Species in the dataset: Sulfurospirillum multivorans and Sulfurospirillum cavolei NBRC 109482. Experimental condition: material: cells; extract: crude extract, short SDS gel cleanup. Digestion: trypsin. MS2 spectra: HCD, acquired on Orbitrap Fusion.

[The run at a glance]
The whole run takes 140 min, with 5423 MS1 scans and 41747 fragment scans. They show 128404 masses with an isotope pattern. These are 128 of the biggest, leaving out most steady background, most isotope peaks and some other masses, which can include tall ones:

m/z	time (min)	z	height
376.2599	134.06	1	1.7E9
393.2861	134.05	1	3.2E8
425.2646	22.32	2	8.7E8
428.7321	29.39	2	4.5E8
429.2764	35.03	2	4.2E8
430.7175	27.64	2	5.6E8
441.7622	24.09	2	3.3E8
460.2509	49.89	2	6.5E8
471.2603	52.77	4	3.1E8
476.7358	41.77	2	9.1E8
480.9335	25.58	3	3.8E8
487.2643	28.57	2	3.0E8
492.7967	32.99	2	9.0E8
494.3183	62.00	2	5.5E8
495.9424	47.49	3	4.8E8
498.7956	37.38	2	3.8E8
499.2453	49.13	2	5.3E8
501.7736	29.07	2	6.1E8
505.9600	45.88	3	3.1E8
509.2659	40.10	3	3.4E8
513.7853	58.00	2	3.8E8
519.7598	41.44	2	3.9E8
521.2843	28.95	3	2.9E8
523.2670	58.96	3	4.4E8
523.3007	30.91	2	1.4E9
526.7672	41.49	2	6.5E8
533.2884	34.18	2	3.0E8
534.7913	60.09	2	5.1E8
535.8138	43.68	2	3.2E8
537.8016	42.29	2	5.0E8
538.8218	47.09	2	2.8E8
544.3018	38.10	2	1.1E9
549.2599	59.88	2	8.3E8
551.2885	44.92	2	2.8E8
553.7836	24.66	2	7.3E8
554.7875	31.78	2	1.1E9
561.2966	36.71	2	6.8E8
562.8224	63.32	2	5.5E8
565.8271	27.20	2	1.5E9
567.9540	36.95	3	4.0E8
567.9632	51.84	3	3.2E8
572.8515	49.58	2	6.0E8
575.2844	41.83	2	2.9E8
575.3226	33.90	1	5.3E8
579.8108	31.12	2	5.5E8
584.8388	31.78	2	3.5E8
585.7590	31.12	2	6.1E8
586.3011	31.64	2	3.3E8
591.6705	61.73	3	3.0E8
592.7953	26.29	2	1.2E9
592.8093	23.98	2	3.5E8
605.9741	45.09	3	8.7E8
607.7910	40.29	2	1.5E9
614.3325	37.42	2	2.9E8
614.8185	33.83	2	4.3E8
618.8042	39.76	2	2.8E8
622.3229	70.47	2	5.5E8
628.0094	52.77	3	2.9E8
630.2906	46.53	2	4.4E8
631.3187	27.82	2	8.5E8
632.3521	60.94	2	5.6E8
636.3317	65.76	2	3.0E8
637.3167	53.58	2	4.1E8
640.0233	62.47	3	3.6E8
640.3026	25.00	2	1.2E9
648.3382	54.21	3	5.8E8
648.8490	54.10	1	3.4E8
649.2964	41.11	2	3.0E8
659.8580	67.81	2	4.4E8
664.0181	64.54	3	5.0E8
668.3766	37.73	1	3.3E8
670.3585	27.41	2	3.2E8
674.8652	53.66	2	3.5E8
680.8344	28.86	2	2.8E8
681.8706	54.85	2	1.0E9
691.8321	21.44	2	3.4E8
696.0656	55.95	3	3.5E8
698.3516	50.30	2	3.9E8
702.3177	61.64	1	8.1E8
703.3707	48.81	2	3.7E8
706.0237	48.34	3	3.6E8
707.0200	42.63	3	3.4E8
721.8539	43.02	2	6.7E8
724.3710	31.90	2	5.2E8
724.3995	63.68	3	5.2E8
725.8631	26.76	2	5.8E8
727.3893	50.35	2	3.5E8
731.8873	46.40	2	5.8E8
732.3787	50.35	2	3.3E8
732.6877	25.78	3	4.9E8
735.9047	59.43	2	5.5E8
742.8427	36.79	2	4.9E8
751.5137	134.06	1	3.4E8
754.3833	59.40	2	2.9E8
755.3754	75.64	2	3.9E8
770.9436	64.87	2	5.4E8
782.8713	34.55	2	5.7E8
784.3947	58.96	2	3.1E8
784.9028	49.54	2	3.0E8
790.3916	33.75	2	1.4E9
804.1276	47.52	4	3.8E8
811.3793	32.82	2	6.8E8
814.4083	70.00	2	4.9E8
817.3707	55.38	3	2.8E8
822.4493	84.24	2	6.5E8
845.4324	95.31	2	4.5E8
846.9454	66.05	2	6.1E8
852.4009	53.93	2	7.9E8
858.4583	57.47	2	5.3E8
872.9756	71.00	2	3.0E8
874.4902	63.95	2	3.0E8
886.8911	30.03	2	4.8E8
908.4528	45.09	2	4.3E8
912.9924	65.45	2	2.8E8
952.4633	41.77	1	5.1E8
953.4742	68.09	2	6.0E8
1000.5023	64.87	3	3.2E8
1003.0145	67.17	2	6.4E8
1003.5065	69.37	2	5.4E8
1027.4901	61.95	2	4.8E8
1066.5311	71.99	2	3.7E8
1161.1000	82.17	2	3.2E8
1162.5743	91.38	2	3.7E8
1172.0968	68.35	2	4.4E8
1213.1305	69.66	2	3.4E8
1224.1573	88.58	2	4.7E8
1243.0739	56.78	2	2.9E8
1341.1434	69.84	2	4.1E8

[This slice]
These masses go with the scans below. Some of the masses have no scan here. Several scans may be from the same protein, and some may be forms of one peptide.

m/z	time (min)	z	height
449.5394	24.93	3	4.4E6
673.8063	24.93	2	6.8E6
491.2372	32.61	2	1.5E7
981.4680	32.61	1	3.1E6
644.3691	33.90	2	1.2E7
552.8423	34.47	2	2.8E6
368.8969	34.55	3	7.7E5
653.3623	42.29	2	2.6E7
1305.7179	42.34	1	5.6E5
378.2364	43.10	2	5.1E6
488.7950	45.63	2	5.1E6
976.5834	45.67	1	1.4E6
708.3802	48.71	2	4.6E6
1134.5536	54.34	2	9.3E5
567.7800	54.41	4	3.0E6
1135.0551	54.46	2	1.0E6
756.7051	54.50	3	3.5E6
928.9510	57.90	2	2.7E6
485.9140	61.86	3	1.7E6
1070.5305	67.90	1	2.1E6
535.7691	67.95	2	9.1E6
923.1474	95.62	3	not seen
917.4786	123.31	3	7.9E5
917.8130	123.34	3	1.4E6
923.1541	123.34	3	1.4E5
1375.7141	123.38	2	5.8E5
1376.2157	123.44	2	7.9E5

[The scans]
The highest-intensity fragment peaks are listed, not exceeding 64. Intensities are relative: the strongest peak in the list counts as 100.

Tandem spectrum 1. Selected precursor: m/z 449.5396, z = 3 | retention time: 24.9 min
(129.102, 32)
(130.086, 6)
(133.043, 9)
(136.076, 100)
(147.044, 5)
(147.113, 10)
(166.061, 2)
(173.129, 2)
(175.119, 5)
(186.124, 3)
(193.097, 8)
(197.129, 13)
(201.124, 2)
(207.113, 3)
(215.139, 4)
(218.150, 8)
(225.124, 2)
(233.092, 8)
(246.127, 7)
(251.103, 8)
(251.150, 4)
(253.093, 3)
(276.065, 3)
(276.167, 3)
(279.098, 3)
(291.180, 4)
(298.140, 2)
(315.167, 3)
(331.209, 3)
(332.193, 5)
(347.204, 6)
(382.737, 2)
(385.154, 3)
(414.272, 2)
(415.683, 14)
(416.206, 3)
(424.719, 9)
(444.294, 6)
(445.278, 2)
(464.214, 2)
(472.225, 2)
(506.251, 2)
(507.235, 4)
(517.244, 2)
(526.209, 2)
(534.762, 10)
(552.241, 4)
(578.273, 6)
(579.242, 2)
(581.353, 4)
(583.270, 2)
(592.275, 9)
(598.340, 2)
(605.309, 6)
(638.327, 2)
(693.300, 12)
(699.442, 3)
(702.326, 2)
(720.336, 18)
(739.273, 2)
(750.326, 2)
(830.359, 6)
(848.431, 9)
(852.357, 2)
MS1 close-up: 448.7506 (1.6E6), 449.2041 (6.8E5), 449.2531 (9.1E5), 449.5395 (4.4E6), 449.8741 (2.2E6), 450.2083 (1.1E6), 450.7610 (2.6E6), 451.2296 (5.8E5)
Putative peptide: YDGYKDC(cam)LNAK (confidence 99%)
From: ATP binding protein (SMUL_2548, A0AA86AMX1)
What each peak is: 129.10 y1-H2O | 130.09 y1-NH3 | 133.04 immonium C(cam) | 136.08 immonium Y | 147.11 y1 | 201.12 y2-NH3 | 218.15 y2 | 251.10 a2 | 276.07 DC(cam) internal | 279.10 b2 | 315.17 y3-NH3 | 332.19 y3 | 416.21 y7-NH3^2+ | 424.72 y7^2+ | 445.28 y4 | 464.21 DGYK internal | 506.25 y8^2+ | 517.24 KDC(cam)L internal | 534.76 y9^2+ | 583.27 y10-H2O^2+ | 592.28 y10^2+ | 605.31 y5 | 702.33 y6-H2O | 720.34 y6 | 848.43 y7

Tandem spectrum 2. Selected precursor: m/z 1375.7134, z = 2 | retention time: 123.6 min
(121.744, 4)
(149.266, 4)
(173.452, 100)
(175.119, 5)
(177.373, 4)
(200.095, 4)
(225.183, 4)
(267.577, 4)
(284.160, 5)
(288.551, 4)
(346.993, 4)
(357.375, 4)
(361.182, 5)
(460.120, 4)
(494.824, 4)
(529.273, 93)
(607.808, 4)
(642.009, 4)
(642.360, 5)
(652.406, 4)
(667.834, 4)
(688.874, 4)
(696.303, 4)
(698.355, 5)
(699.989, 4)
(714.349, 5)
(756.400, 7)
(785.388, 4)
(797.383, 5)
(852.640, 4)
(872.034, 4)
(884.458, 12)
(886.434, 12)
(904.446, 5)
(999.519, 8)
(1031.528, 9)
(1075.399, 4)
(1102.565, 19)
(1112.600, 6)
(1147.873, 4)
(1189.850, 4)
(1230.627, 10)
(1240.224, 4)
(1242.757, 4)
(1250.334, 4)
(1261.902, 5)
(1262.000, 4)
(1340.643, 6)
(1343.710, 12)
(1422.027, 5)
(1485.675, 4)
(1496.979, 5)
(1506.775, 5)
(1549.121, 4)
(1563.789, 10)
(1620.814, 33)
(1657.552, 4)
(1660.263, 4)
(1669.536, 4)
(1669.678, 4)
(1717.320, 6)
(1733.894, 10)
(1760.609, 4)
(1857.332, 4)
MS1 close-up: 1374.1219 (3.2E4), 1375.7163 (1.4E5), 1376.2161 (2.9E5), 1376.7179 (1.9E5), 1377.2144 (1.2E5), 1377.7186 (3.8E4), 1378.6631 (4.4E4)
Putative peptide: TTVLDAMATLLGGYLQAFQNIPAGER (confidence 99%)
From: ATP binding protein (SMUL_2548, A0AA86AMX1)
What each peak is: 175.12 y1 | 284.16 b3-H2O | 361.18 y3 | 529.27 y5 | 642.36 y6 | 714.35 b7-H2O | 756.40 y7 | 785.39 b8-H2O | 884.46 y8 | 886.43 b9-H2O | 904.45 b9 | 999.52 b10-H2O | 1031.53 y9 | 1102.57 y10 | 1112.60 b11-H2O | 1230.63 y11 | 1343.71 y12 | 1506.78 y13 | 1563.79 y14 | 1620.81 y15 | 1733.89 y16

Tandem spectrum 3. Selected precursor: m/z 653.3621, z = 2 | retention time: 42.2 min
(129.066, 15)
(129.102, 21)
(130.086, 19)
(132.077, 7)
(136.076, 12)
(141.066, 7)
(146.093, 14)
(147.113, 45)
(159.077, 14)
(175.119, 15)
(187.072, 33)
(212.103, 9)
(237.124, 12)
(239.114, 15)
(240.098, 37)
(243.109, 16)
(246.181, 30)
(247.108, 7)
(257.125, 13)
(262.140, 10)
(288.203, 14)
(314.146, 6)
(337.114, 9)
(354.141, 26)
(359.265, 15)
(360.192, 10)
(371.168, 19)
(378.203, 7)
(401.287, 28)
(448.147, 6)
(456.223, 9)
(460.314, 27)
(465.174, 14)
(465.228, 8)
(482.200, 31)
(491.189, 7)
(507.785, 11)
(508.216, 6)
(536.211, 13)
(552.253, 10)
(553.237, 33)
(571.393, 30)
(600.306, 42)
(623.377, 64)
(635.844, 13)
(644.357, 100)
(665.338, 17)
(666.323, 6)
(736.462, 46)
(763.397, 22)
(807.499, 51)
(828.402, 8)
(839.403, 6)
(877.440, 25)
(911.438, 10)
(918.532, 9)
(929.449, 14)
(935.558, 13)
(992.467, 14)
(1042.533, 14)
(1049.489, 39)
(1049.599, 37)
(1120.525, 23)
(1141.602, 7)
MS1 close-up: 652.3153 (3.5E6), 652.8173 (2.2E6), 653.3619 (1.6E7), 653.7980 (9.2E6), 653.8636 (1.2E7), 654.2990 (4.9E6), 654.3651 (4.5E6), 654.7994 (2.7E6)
Putative peptide: QQNQAIYTLVK (confidence 99%)
From: ATP binding protein (SMUL_2548, A0AA86AMX1)
What each peak is: 129.10 y1-H2O | 130.09 y1-NH3 | 136.08 immonium Y | 147.11 y1 | 239.11 b2-H2O | 240.10 b2-NH3 | 243.11 QN internal | 246.18 y2 | 257.13 b2 | 314.15 NQA internal | 354.14 b3-NH3 | 359.27 y3 | 360.19 IYT-H2O internal | 371.17 b3 | 378.20 IYT internal | 460.31 y4 | 482.20 b4-NH3 | 552.25 b5-H2O | 553.24 b5-NH3 | 623.38 y5 | 644.36 parent-H2O^2+ | 665.34 b6-H2O | 666.32 b6-NH3 | 736.46 y6 | 807.50 y7 | 828.40 b7-H2O | 918.53 y8-NH3 | 929.45 b8-H2O | 935.56 y8 | 1042.53 b9-H2O | 1049.60 y9 | 1141.60 b10-H2O

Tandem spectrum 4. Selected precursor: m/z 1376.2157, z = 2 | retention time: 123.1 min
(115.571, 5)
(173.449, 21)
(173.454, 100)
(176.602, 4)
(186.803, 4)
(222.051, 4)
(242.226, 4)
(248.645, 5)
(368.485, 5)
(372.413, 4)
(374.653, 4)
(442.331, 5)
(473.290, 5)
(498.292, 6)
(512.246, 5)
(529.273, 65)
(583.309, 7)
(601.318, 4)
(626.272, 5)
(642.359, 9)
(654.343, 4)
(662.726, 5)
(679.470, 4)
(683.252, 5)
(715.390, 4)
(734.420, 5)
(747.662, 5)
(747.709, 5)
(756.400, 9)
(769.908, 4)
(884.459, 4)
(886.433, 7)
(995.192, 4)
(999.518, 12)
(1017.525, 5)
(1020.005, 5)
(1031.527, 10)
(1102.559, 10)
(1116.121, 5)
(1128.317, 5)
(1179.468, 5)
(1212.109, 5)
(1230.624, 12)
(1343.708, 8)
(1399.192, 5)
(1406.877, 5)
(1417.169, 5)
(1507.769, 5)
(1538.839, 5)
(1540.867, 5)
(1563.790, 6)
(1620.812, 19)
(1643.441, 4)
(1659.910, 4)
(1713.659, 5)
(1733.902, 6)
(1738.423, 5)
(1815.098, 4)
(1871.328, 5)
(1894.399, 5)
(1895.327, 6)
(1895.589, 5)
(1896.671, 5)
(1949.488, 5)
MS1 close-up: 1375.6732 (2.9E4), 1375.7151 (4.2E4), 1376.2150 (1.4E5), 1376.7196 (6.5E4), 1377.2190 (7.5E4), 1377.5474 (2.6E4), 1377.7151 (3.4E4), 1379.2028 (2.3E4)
Putative peptide: TTVLDAMATLLGGYLQAFQNIPAGER selected as M+1 (confidence 90%)
From: ATP binding protein (SMUL_2548, A0AA86AMX1)
What each peak is: 512.25 y5-NH3 | 529.27 y5 | 583.31 b6-H2O | 601.32 b6 | 642.36 y6 | 756.40 y7 | 884.46 y8 | 886.43 b9-H2O | 999.52 b10-H2O | 1017.53 b10 | 1031.53 y9 | 1102.56 y10 | 1230.62 y11 | 1343.71 y12 | 1563.79 y14 | 1620.81 y15 | 1733.90 y16

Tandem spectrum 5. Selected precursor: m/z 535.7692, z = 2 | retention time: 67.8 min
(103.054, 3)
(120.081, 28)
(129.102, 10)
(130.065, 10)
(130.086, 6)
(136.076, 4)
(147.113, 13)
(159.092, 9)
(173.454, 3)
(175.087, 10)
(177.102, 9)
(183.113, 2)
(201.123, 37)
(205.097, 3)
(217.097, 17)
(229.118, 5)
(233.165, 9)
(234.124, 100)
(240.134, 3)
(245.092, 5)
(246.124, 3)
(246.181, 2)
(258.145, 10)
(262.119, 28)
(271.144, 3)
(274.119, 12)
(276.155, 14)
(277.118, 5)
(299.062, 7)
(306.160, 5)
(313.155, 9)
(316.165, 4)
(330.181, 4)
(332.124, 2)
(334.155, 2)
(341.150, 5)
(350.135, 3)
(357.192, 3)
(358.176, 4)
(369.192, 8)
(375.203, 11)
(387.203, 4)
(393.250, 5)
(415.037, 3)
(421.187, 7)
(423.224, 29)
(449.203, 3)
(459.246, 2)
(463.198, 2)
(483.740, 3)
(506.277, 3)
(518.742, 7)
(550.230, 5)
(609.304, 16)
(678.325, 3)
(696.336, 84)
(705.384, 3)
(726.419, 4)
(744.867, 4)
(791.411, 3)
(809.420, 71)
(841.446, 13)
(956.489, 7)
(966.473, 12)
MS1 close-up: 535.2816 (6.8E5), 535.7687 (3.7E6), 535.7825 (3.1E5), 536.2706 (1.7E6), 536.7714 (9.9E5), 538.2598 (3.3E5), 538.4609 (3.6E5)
Putative peptide: NFISWFEK (confidence 99%)
From: ATP binding protein (SMUL_2548, A0AA86AMX1)
What each peak is: 120.08 immonium F | 129.10 y1-H2O | 130.09 y1-NH3 | 147.11 y1 | 159.09 immonium W | 183.11 IS-H2O internal | 201.12 IS internal | 234.12 a2 | 245.09 b2-NH3 | 246.12 SW-CO internal | 258.15 y2-H2O | 262.12 b2 | 274.12 SW internal | 276.16 y2 | 277.12 FE internal | 306.16 WF-CO internal | 334.16 WF internal | 357.19 b3-H2O | 358.18 b3-NH3 | 369.19 ISW-H2O internal | 375.20 b3 | 387.20 ISW internal | 421.19 SWF internal | 423.22 y3 | 463.20 WFE internal | 550.23 SWFE internal | 609.30 y4 | 678.33 y5-H2O | 696.34 y5 | 791.41 y6-H2O | 809.42 y6 | 956.49 y7

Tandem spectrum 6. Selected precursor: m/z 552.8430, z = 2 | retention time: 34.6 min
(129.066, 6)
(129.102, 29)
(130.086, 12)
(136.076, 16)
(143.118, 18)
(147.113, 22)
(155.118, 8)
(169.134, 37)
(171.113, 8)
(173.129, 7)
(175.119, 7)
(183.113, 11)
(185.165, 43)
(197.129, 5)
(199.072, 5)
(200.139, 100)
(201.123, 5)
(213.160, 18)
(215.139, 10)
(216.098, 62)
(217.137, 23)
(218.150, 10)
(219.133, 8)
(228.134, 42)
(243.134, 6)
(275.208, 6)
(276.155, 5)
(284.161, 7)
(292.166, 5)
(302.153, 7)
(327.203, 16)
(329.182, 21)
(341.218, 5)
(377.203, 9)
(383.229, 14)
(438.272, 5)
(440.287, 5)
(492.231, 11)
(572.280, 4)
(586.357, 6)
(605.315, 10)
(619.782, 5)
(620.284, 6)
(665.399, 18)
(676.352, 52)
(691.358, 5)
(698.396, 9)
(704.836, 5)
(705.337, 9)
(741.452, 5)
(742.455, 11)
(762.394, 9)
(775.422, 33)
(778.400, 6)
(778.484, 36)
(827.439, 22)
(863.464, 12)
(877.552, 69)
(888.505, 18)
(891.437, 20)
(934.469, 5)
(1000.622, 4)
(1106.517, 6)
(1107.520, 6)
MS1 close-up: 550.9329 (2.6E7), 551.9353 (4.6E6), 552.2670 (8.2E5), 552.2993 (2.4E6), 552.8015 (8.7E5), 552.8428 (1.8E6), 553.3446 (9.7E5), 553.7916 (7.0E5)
Putative peptide: NIVILNYKK (confidence 99%)
From: ATP binding protein (SMUL_2548, A0AA86AMX1)
What each peak is: 129.10 y1-H2O | 130.09 y1-NH3 | 136.08 immonium Y | 147.11 y1 | 200.14 a2 | 228.13 b2 | 275.21 y2 | 327.20 b3 | 341.22 ILN internal | 438.27 y3 | 440.29 b4 | 665.40 y5 | 778.48 y6 | 877.55 y7

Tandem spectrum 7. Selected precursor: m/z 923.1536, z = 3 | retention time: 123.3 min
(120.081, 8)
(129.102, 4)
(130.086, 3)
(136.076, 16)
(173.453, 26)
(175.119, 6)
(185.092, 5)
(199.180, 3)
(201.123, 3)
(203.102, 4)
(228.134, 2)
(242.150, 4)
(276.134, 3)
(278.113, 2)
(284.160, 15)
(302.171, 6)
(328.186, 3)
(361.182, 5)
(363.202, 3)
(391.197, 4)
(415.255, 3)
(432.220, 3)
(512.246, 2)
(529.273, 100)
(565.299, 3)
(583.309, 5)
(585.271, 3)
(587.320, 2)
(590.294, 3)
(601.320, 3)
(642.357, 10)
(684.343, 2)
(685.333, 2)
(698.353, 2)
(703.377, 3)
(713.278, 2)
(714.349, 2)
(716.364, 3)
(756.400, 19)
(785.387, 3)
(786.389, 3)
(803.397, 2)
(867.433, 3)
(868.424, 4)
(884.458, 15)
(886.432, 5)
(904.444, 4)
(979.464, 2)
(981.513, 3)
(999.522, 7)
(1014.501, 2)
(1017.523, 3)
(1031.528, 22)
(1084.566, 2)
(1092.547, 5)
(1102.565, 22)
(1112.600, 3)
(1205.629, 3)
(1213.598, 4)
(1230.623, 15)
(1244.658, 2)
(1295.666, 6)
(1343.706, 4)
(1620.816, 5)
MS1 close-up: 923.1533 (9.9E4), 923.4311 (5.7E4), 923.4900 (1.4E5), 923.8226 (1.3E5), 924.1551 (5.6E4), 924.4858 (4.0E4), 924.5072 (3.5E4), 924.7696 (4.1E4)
Putative peptide: TTVLDAM(ox)ATLLGGYLQAFQNIPAGER selected as M+1 (confidence 90%)
From: ATP binding protein (SMUL_2548, A0AA86AMX1)
What each peak is: 120.08 immonium F | 136.08 immonium Y | 175.12 y1 | 185.09 b2-H2O | 201.12 TV internal | 203.10 b2 | 228.13 NI internal | 242.15 LQ internal | 276.13 FQ internal | 278.11 GGY internal | 284.16 b3-H2O | 302.17 b3 | 328.19 VLD internal | 361.18 y3 | 391.20 LGGY internal | 415.26 b4 | 432.22 y4 | 512.25 y5-NH3 | 529.27 y5 | 583.31 b6-H2O | 601.32 b6 | 642.36 y6 | 756.40 y7 | 867.43 y8-NH3 | 884.46 y8 | 1014.50 y9-NH3 | 1031.53 y9 | 1102.57 y10 | 1213.60 y11-NH3 | 1230.62 y11 | 1343.71 y12 | 1620.82 y15

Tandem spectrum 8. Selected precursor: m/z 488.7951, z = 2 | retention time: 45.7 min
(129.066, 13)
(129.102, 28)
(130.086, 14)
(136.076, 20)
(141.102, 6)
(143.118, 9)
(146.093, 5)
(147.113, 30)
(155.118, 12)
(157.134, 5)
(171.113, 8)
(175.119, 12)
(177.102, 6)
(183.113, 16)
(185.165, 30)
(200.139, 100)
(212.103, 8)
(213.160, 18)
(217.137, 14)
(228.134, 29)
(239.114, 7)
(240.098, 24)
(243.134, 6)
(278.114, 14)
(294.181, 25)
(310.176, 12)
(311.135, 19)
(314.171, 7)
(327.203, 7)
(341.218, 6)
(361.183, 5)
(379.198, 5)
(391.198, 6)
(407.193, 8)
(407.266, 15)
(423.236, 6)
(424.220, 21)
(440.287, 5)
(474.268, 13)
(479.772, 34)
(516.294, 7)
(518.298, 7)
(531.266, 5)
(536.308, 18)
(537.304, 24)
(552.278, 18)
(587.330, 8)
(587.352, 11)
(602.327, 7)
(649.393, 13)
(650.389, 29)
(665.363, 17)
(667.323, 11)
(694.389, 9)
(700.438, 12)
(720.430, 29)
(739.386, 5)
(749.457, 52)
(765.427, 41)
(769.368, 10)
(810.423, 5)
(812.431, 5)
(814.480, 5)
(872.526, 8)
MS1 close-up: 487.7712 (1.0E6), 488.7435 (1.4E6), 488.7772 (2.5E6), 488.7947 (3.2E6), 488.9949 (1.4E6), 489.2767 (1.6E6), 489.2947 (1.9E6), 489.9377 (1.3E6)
Compared with scan 6, this peptide measures about 128.10 Da lighter. Shared peaks include scan 6's b2, b3, b4 and y1. Shifted by that mass: scan 6's y3 to 310.18 (y2 here), y5 to 537.30 (y4 here), y6 to 650.39 (y5 here), y7 to 749.46 (y6 here).
Putative peptide: NIVILNYK (confidence 99%)
From: ATP binding protein (SMUL_2548, A0AA86AMX1)
What each peak is: 129.10 y1-H2O | 130.09 y1-NH3 | 136.08 immonium Y | 147.11 y1 | 200.14 a2 | 228.13 b2 | 310.18 y2 | 327.20 b3 | 341.22 ILN internal | 407.19 y3-NH3 | 424.22 y3 | 440.29 b4 | 537.30 y4 | 650.39 y5 | 749.46 y6
Probable second peptide in the scan: YNLLIGER/2 at m/z 489.27, with 175.12 y1 | 278.11 b2 | 361.18 y3 | 391.20 b3 | 474.27 y4 | 587.35 y5 | 700.44 y6 | 814.48 y7

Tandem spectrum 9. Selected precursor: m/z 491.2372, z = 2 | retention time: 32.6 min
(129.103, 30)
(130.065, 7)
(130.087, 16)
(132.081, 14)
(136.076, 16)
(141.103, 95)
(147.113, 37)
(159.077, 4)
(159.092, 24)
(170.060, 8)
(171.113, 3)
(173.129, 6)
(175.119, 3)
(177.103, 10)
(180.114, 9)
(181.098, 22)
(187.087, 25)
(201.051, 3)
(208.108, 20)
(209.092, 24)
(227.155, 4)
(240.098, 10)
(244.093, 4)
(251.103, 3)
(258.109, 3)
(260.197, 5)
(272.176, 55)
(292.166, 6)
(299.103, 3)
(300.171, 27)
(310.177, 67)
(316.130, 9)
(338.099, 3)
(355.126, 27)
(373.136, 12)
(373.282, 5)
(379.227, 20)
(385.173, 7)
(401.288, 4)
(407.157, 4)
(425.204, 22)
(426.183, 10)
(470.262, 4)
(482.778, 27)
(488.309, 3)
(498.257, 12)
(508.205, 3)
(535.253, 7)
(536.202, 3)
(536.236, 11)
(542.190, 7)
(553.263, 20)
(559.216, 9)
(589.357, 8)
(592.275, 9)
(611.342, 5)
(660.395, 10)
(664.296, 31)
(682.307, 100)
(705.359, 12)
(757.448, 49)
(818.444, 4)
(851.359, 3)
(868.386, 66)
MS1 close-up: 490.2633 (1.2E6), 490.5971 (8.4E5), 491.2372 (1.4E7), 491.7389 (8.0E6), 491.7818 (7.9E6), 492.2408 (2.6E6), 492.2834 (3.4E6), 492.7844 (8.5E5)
Putative peptide: LWEQDYK (confidence 99%)
From: ATP binding protein (SMUL_2548, A0AA86AMX1)
What each peak is: 129.10 y1-H2O | 130.09 y1-NH3 | 136.08 immonium Y | 147.11 y1 | 159.09 immonium W | 240.10 EQ-H2O internal | 244.09 QD internal | 258.11 EQ internal | 272.18 a2 | 292.17 y2-H2O | 300.17 b2 | 310.18 y2 | 316.13 WE internal | 355.13 EQD-H2O internal | 373.14 EQD internal | 407.16 QDY internal | 425.20 y3 | 426.18 y6-NH3^2+ | 535.25 y4-H2O | 536.20 EQDY internal | 536.24 y4-NH3 | 553.26 y4 | 559.22 WEQD internal | 664.30 y5-H2O | 682.31 y5 | 851.36 y6-NH3 | 868.39 y6

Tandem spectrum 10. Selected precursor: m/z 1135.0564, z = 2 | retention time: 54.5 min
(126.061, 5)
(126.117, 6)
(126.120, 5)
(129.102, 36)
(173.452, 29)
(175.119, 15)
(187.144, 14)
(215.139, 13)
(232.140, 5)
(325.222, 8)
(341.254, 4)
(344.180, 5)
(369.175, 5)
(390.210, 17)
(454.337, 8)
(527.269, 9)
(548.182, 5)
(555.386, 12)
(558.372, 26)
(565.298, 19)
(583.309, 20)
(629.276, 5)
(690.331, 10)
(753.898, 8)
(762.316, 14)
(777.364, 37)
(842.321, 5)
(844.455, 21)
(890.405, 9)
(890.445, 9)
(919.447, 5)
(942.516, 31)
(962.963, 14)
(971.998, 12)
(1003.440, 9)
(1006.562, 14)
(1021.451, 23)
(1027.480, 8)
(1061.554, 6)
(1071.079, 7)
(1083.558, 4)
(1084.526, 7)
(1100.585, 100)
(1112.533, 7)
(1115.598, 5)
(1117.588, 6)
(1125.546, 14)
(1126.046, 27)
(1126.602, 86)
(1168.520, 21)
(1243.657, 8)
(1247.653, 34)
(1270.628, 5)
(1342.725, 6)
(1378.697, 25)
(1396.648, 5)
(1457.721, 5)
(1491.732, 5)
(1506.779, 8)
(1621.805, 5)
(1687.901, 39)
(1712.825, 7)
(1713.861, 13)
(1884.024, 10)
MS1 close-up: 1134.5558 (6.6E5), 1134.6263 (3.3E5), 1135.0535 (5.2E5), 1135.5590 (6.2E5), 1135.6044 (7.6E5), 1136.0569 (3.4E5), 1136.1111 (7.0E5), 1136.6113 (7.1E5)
Putative peptide: TLESSEDKMFPLISYHGTGR selected as M+1 (confidence 99%)
From: ATP binding protein (SMUL_2548, A0AA86AMX1)
What each peak is: 175.12 y1 | 187.14 a2 | 215.14 b2 | 232.14 y2 | 344.18 b3 | 390.21 y4 | 527.27 y5 | 629.28 b6-H2O | 690.33 y6 | 753.90 y13^2+ | 762.32 b7 | 777.36 y7 | 890.41 b8 | 890.45 y8 | 919.45 y16^2+ | 962.96 y17^2+ | 1003.44 b9-H2O | 1021.45 b9 | 1027.48 y18^2+ | 1083.56 y10-NH3 | 1100.59 y10 | 1125.55 parent-H2O^2+ | 1126.05 parent-NH3^2+ | 1168.52 b10 | 1247.65 y11 | 1378.70 y12 | 1491.73 b13 | 1506.78 y13 | 1621.81 y14

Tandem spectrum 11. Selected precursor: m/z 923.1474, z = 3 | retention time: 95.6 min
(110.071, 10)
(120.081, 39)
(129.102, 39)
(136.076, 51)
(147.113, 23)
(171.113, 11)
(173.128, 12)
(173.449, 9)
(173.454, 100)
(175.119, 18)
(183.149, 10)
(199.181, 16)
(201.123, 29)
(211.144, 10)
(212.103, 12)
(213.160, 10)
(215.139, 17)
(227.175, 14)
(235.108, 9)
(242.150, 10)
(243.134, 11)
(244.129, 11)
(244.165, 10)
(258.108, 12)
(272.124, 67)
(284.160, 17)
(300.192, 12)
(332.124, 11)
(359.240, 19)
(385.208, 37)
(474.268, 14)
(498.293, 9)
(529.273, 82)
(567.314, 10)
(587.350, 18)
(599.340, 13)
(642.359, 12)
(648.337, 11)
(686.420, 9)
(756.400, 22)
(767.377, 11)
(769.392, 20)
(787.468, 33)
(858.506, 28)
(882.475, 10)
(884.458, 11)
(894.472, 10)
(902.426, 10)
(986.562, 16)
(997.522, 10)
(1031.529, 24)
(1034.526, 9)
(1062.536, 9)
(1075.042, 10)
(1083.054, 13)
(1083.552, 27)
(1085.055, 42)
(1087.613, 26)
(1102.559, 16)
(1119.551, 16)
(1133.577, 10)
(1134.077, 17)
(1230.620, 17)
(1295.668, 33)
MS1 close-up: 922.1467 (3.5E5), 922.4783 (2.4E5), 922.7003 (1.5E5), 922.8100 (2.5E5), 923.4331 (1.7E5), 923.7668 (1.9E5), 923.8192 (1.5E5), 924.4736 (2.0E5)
Putative peptide: TTVLDAM(ox)ATLLGGYLQAFQNIPAGER selected as M+1 (confidence 90%)
From: ATP binding protein (SMUL_2548, A0AA86AMX1)
What each peak is: 120.08 immonium F | 136.08 immonium Y | 175.12 y1 | 258.11 AGE internal | 284.16 b3-H2O | 529.27 y5 | 642.36 y6 | 756.40 y7 | 884.46 y8 | 902.43 b9-H2O | 1031.53 y9 | 1075.04 y20-NH3^2+ | 1083.55 y20^2+ | 1102.56 y10 | 1230.62 y11

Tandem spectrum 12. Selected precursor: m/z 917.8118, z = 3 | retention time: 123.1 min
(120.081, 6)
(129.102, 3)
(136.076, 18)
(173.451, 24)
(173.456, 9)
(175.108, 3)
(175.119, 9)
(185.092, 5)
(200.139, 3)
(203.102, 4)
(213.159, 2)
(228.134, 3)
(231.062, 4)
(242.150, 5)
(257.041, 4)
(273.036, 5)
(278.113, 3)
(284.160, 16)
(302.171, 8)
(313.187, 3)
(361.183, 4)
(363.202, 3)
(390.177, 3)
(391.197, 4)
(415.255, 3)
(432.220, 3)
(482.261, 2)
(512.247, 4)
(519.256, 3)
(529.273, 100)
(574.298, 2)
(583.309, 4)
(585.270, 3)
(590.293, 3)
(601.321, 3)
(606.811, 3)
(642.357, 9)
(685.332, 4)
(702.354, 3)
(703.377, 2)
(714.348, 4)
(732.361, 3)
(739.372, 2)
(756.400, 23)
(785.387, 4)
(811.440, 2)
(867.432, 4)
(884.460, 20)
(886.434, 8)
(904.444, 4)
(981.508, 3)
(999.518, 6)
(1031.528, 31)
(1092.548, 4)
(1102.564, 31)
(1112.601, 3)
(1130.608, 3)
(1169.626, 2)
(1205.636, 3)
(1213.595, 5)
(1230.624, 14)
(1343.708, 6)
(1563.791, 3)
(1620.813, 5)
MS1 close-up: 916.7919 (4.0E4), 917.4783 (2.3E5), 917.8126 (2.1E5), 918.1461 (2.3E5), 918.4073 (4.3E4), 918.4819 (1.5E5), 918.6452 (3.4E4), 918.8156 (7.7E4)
Putative peptide: TTVLDAMATLLGGYLQAFQNIPAGER selected as M+1 (confidence 99%)
From: ATP binding protein (SMUL_2548, A0AA86AMX1)
What each peak is: 120.08 immonium F | 136.08 immonium Y | 175.11 a2 | 175.12 y1 | 185.09 b2-H2O | 200.14 NI-CO internal | 203.10 b2 | 213.16 VL internal | 228.13 NI internal | 242.15 LQ internal | 278.11 GGY internal | 284.16 b3-H2O | 302.17 b3 | 313.19 LQA internal | 361.18 y3 | 390.18 FQN internal | 391.20 LGGY internal | 415.26 b4 | 432.22 y4 | 512.25 y5-NH3 | 529.27 y5 | 583.31 b6-H2O | 601.32 b6 | 606.81 y11-H2O^2+ | 642.36 y6 | 714.35 b7-H2O | 732.36 b7 | 739.37 y7-NH3 | 756.40 y7 | 785.39 b8-H2O | 867.43 y8-NH3 | 884.46 y8 | 886.43 b9-H2O | 904.44 b9 | 999.52 b10-H2O | 1031.53 y9 | 1102.56 y10 | 1112.60 b11-H2O | 1130.61 b11 | 1169.63 b12-H2O | 1213.60 y11-NH3 | 1230.62 y11 | 1343.71 y12 | 1563.79 y14 | 1620.81 y15

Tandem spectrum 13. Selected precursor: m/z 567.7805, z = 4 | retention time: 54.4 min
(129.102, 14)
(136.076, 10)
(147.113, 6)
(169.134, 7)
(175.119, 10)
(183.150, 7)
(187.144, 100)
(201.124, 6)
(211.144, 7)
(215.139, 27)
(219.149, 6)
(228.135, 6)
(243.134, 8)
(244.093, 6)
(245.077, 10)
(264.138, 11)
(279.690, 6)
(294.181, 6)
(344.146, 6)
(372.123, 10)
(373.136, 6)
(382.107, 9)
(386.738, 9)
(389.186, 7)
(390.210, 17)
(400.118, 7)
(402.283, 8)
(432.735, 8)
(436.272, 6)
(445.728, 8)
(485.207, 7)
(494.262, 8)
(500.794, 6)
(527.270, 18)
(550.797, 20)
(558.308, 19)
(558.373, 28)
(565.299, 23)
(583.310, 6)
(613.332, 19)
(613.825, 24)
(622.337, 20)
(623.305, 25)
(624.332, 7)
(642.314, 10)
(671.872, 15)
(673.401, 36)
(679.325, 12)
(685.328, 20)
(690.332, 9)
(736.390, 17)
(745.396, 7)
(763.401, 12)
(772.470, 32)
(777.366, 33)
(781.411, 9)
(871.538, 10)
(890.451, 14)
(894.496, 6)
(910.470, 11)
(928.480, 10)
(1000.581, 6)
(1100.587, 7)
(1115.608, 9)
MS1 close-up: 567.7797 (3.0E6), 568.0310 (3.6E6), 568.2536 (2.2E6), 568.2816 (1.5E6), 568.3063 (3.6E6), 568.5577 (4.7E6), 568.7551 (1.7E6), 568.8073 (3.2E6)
Putative peptide: TLESSEDKMFPLISYHGTGR (confidence 99%)
From: ATP binding protein (SMUL_2548, A0AA86AMX1)
What each peak is: 136.08 immonium Y | 175.12 y1 | 187.14 a2 | 215.14 b2 | 264.14 y5^2+ | 389.19 y7^2+ | 390.21 y4 | 445.73 y8^2+ | 527.27 y5 | 550.80 y10^2+ | 624.33 y11^2+ | 642.31 y17^3+ | 685.33 y18^3+ | 690.33 y6 | 777.37 y7 | 890.45 y8 | 1100.59 y10
Probable second peptide in the scan: EEKPVPTFVQDEVVDGVVKR/4 at m/z 568.31, with 402.28 y3 | 558.37 y5 | 583.31 b5 | 673.40 y6 | 772.47 y7 | 781.41 b7 | 871.54 y8 | 928.48 b8 | 1000.58 y9 | 1115.61 y10

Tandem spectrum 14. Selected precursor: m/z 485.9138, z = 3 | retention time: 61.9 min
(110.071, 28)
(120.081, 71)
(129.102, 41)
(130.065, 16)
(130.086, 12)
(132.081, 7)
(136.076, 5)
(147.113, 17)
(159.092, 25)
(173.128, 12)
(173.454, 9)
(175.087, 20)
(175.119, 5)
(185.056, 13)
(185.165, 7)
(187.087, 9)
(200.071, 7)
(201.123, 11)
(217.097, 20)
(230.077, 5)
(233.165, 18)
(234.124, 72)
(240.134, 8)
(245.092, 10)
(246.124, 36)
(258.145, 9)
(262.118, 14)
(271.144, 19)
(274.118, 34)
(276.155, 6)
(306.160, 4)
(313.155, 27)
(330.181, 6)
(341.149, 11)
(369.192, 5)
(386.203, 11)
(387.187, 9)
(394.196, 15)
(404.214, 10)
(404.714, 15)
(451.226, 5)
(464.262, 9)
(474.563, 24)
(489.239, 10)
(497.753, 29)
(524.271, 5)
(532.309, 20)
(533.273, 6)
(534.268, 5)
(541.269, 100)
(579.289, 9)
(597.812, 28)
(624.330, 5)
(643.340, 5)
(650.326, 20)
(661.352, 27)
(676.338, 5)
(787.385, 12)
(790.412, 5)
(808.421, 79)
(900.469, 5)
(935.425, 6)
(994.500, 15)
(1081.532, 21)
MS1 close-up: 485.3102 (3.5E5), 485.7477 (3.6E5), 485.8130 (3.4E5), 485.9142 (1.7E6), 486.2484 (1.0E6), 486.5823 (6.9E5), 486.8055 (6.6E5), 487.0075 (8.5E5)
Against scan 5, this peptide measures about 385.20 Da heavier. Shared peaks include that scan's b2, y1 and y2. Moved by the same mass: that scan's y3 to 808.42 (y6 here), y4 to 994.50 (y7 here), y5 to 1081.53 (y8 here).
Putative peptide: NFISWFEKQEK (confidence 99%)
From: ATP binding protein (SMUL_2548, A0AA86AMX1)
What each peak is: 120.08 immonium F | 129.10 y1-H2O | 130.09 y1-NH3 | 147.11 y1 | 159.09 immonium W | 173.13 IS-CO internal | 201.12 IS internal | 234.12 a2 | 245.09 b2-NH3 | 246.12 SW-CO internal | 258.15 y2-H2O | 262.12 b2 | 274.12 SW internal | 276.16 y2 | 386.20 y3-H2O | 387.19 y3-NH3 | 404.21 y3 | 404.71 y6^2+ | 489.24 y7-NH3^2+ | 497.75 y7^2+ | 532.31 y4 | 533.27 FEKQ internal | 534.27 FISW internal | 541.27 y8^2+ | 597.81 y9^2+ | 643.34 y5-H2O | 661.35 y5 | 790.41 y6-H2O | 808.42 y6 | 994.50 y7 | 1081.53 y8

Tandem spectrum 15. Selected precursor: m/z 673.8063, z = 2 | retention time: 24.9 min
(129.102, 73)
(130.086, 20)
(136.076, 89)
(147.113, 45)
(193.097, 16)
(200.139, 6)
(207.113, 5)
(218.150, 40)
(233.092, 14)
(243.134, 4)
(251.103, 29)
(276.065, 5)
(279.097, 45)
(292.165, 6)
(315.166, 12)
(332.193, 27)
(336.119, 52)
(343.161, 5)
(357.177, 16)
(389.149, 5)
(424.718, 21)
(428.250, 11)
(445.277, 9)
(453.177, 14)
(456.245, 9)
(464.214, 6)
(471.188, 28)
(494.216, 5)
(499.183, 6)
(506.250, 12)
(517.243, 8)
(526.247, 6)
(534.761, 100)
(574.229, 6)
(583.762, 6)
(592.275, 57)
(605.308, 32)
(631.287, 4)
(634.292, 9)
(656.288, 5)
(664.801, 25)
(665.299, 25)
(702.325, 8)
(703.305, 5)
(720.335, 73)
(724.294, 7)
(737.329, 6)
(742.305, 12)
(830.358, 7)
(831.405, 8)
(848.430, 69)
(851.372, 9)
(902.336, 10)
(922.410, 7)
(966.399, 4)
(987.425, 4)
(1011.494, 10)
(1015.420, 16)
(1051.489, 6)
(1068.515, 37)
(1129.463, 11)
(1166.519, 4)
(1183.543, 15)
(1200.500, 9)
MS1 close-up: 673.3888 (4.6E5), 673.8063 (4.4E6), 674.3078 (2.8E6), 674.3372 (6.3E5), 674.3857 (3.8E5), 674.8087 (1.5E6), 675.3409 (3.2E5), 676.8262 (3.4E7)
Same neutral mass as scan 1, at another charge and at about the same time. Shared peaks include scan 1's y4, y5, y6, y7, y7^2+, y8^2+, y9^2+ and y10^2+.
Putative peptide: YDGYKDC(cam)LNAK (confidence 99%)
From: ATP binding protein (SMUL_2548, A0AA86AMX1)
What each peak is: 129.10 y1-H2O | 130.09 y1-NH3 | 136.08 immonium Y | 147.11 y1 | 200.14 y2-H2O | 218.15 y2 | 251.10 a2 | 276.07 DC(cam) internal | 279.10 b2 | 292.17 YK internal | 315.17 y3-NH3 | 332.19 y3 | 336.12 b3 | 389.15 DC(cam)L internal | 424.72 y7^2+ | 428.25 y4-NH3 | 445.28 y4 | 464.21 DGYK internal | 471.19 a4 | 499.18 b4 | 506.25 y8^2+ | 517.24 KDC(cam)L internal | 526.25 y9-NH3^2+ | 534.76 y9^2+ | 583.76 y10-NH3^2+ | 592.28 y10^2+ | 605.31 y5 | 664.80 parent-H2O^2+ | 665.30 parent-NH3^2+ | 702.33 y6-H2O | 703.31 y6-NH3 | 720.34 y6 | 724.29 b6-H2O | 742.31 b6 | 831.41 y7-NH3 | 848.43 y7 | 902.34 b7 | 987.43 a8 | 1011.49 y8 | 1015.42 b8 | 1051.49 y9-NH3 | 1068.52 y9 | 1129.46 b9 | 1166.52 y10-NH3 | 1183.54 y10 | 1200.50 b10

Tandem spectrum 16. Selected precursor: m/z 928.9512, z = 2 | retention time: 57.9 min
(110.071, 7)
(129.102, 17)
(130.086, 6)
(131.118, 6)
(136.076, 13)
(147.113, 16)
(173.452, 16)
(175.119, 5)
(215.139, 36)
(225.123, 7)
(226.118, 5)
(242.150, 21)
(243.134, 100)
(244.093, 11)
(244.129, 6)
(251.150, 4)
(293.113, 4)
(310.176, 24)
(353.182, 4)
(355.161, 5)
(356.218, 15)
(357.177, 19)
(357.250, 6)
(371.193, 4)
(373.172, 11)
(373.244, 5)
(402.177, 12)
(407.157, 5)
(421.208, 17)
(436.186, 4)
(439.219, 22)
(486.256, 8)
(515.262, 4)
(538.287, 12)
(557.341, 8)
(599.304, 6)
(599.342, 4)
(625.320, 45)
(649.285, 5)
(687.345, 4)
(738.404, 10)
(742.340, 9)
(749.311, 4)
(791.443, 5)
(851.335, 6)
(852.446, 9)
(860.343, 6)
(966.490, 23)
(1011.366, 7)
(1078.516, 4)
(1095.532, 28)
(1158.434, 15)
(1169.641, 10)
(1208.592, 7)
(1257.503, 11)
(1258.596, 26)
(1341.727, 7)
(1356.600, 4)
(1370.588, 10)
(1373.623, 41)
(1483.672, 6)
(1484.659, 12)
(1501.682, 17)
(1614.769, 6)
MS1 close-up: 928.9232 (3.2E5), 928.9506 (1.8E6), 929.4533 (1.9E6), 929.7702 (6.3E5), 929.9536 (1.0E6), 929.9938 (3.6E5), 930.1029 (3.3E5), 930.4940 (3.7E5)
Putative peptide: IEIQDYENNISVEYK (confidence 99%)
From: ATP binding protein (SMUL_2548, A0AA86AMX1)
What each peak is: 129.10 y1-H2O | 130.09 y1-NH3 | 136.08 immonium Y | 147.11 y1 | 215.14 a2 | 225.12 b2-H2O | 242.15 IQ internal | 243.13 b2 | 244.09 QD internal | 293.11 YE internal | 310.18 y2 | 353.18 EIQ-H2O internal | 356.22 b3 | 357.18 IQD internal | 371.19 EIQ internal | 407.16 QDY internal | 421.21 y3-H2O | 439.22 y3 | 538.29 y4 | 599.30 b5 | 625.32 y5 | 738.40 y6 | 742.34 y12-H2O^2+ | 852.45 y7 | 966.49 y8 | 1095.53 y9 | 1258.60 y10 | 1356.60 y11-NH3 | 1373.62 y11 | 1483.67 y12-H2O | 1484.66 y12-NH3 | 1501.68 y12 | 1614.77 y13

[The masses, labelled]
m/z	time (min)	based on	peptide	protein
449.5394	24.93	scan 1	YDGYKDC(cam)LNAK	ATP binding protein (A0AA86AMX1)
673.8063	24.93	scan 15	YDGYKDC(cam)LNAK	ATP binding protein (A0AA86AMX1)
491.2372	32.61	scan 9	LWEQDYK	ATP binding protein (A0AA86AMX1)
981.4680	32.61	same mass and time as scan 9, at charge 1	LWEQDYK	ATP binding protein (A0AA86AMX1)
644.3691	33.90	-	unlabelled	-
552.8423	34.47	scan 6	NIVILNYKK	ATP binding protein (A0AA86AMX1)
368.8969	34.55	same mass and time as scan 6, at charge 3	NIVILNYKK	ATP binding protein (A0AA86AMX1)
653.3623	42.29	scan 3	QQNQAIYTLVK	ATP binding protein (A0AA86AMX1)
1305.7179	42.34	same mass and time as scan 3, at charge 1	QQNQAIYTLVK	ATP binding protein (A0AA86AMX1)
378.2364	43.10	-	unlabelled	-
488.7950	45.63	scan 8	NIVILNYK	ATP binding protein (A0AA86AMX1)
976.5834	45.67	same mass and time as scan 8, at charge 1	NIVILNYK	ATP binding protein (A0AA86AMX1)
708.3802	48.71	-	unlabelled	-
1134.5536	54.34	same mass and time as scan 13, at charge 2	TLESSEDKMFPLISYHGTGR	ATP binding protein (A0AA86AMX1)
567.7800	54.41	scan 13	TLESSEDKMFPLISYHGTGR	ATP binding protein (A0AA86AMX1)
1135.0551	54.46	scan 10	TLESSEDKMFPLISYHGTGR selected as M+1	ATP binding protein (A0AA86AMX1)
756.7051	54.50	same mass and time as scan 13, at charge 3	TLESSEDKMFPLISYHGTGR	ATP binding protein (A0AA86AMX1)
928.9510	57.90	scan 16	IEIQDYENNISVEYK	ATP binding protein (A0AA86AMX1)
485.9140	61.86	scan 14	NFISWFEKQEK	ATP binding protein (A0AA86AMX1)
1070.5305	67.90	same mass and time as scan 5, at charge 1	NFISWFEK	ATP binding protein (A0AA86AMX1)
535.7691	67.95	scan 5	NFISWFEK	ATP binding protein (A0AA86AMX1)
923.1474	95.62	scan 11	TTVLDAM(ox)ATLLGGYLQAFQNIPAGER selected as M+1	ATP binding protein (A0AA86AMX1)
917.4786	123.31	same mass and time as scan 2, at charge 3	TTVLDAMATLLGGYLQAFQNIPAGER	ATP binding protein (A0AA86AMX1)
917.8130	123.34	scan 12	TTVLDAMATLLGGYLQAFQNIPAGER selected as M+1	ATP binding protein (A0AA86AMX1)
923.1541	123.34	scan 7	TTVLDAM(ox)ATLLGGYLQAFQNIPAGER selected as M+1	ATP binding protein (A0AA86AMX1)
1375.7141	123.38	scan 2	TTVLDAMATLLGGYLQAFQNIPAGER	ATP binding protein (A0AA86AMX1)
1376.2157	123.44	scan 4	TTVLDAMATLLGGYLQAFQNIPAGER selected as M+1	ATP binding protein (A0AA86AMX1)

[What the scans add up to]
- Scans 1, 2, 3, 4, 5, 6, 7, 8, 9, 10, 11, 12, 13, 14, 15 and 16: 10 peptides of ATP binding protein (SMUL_2548, A0AA86AMX1). These scans cover residues 10-18, 42-67, 77-91, 126-163, 174-184 and 189-199 of its 439 residues.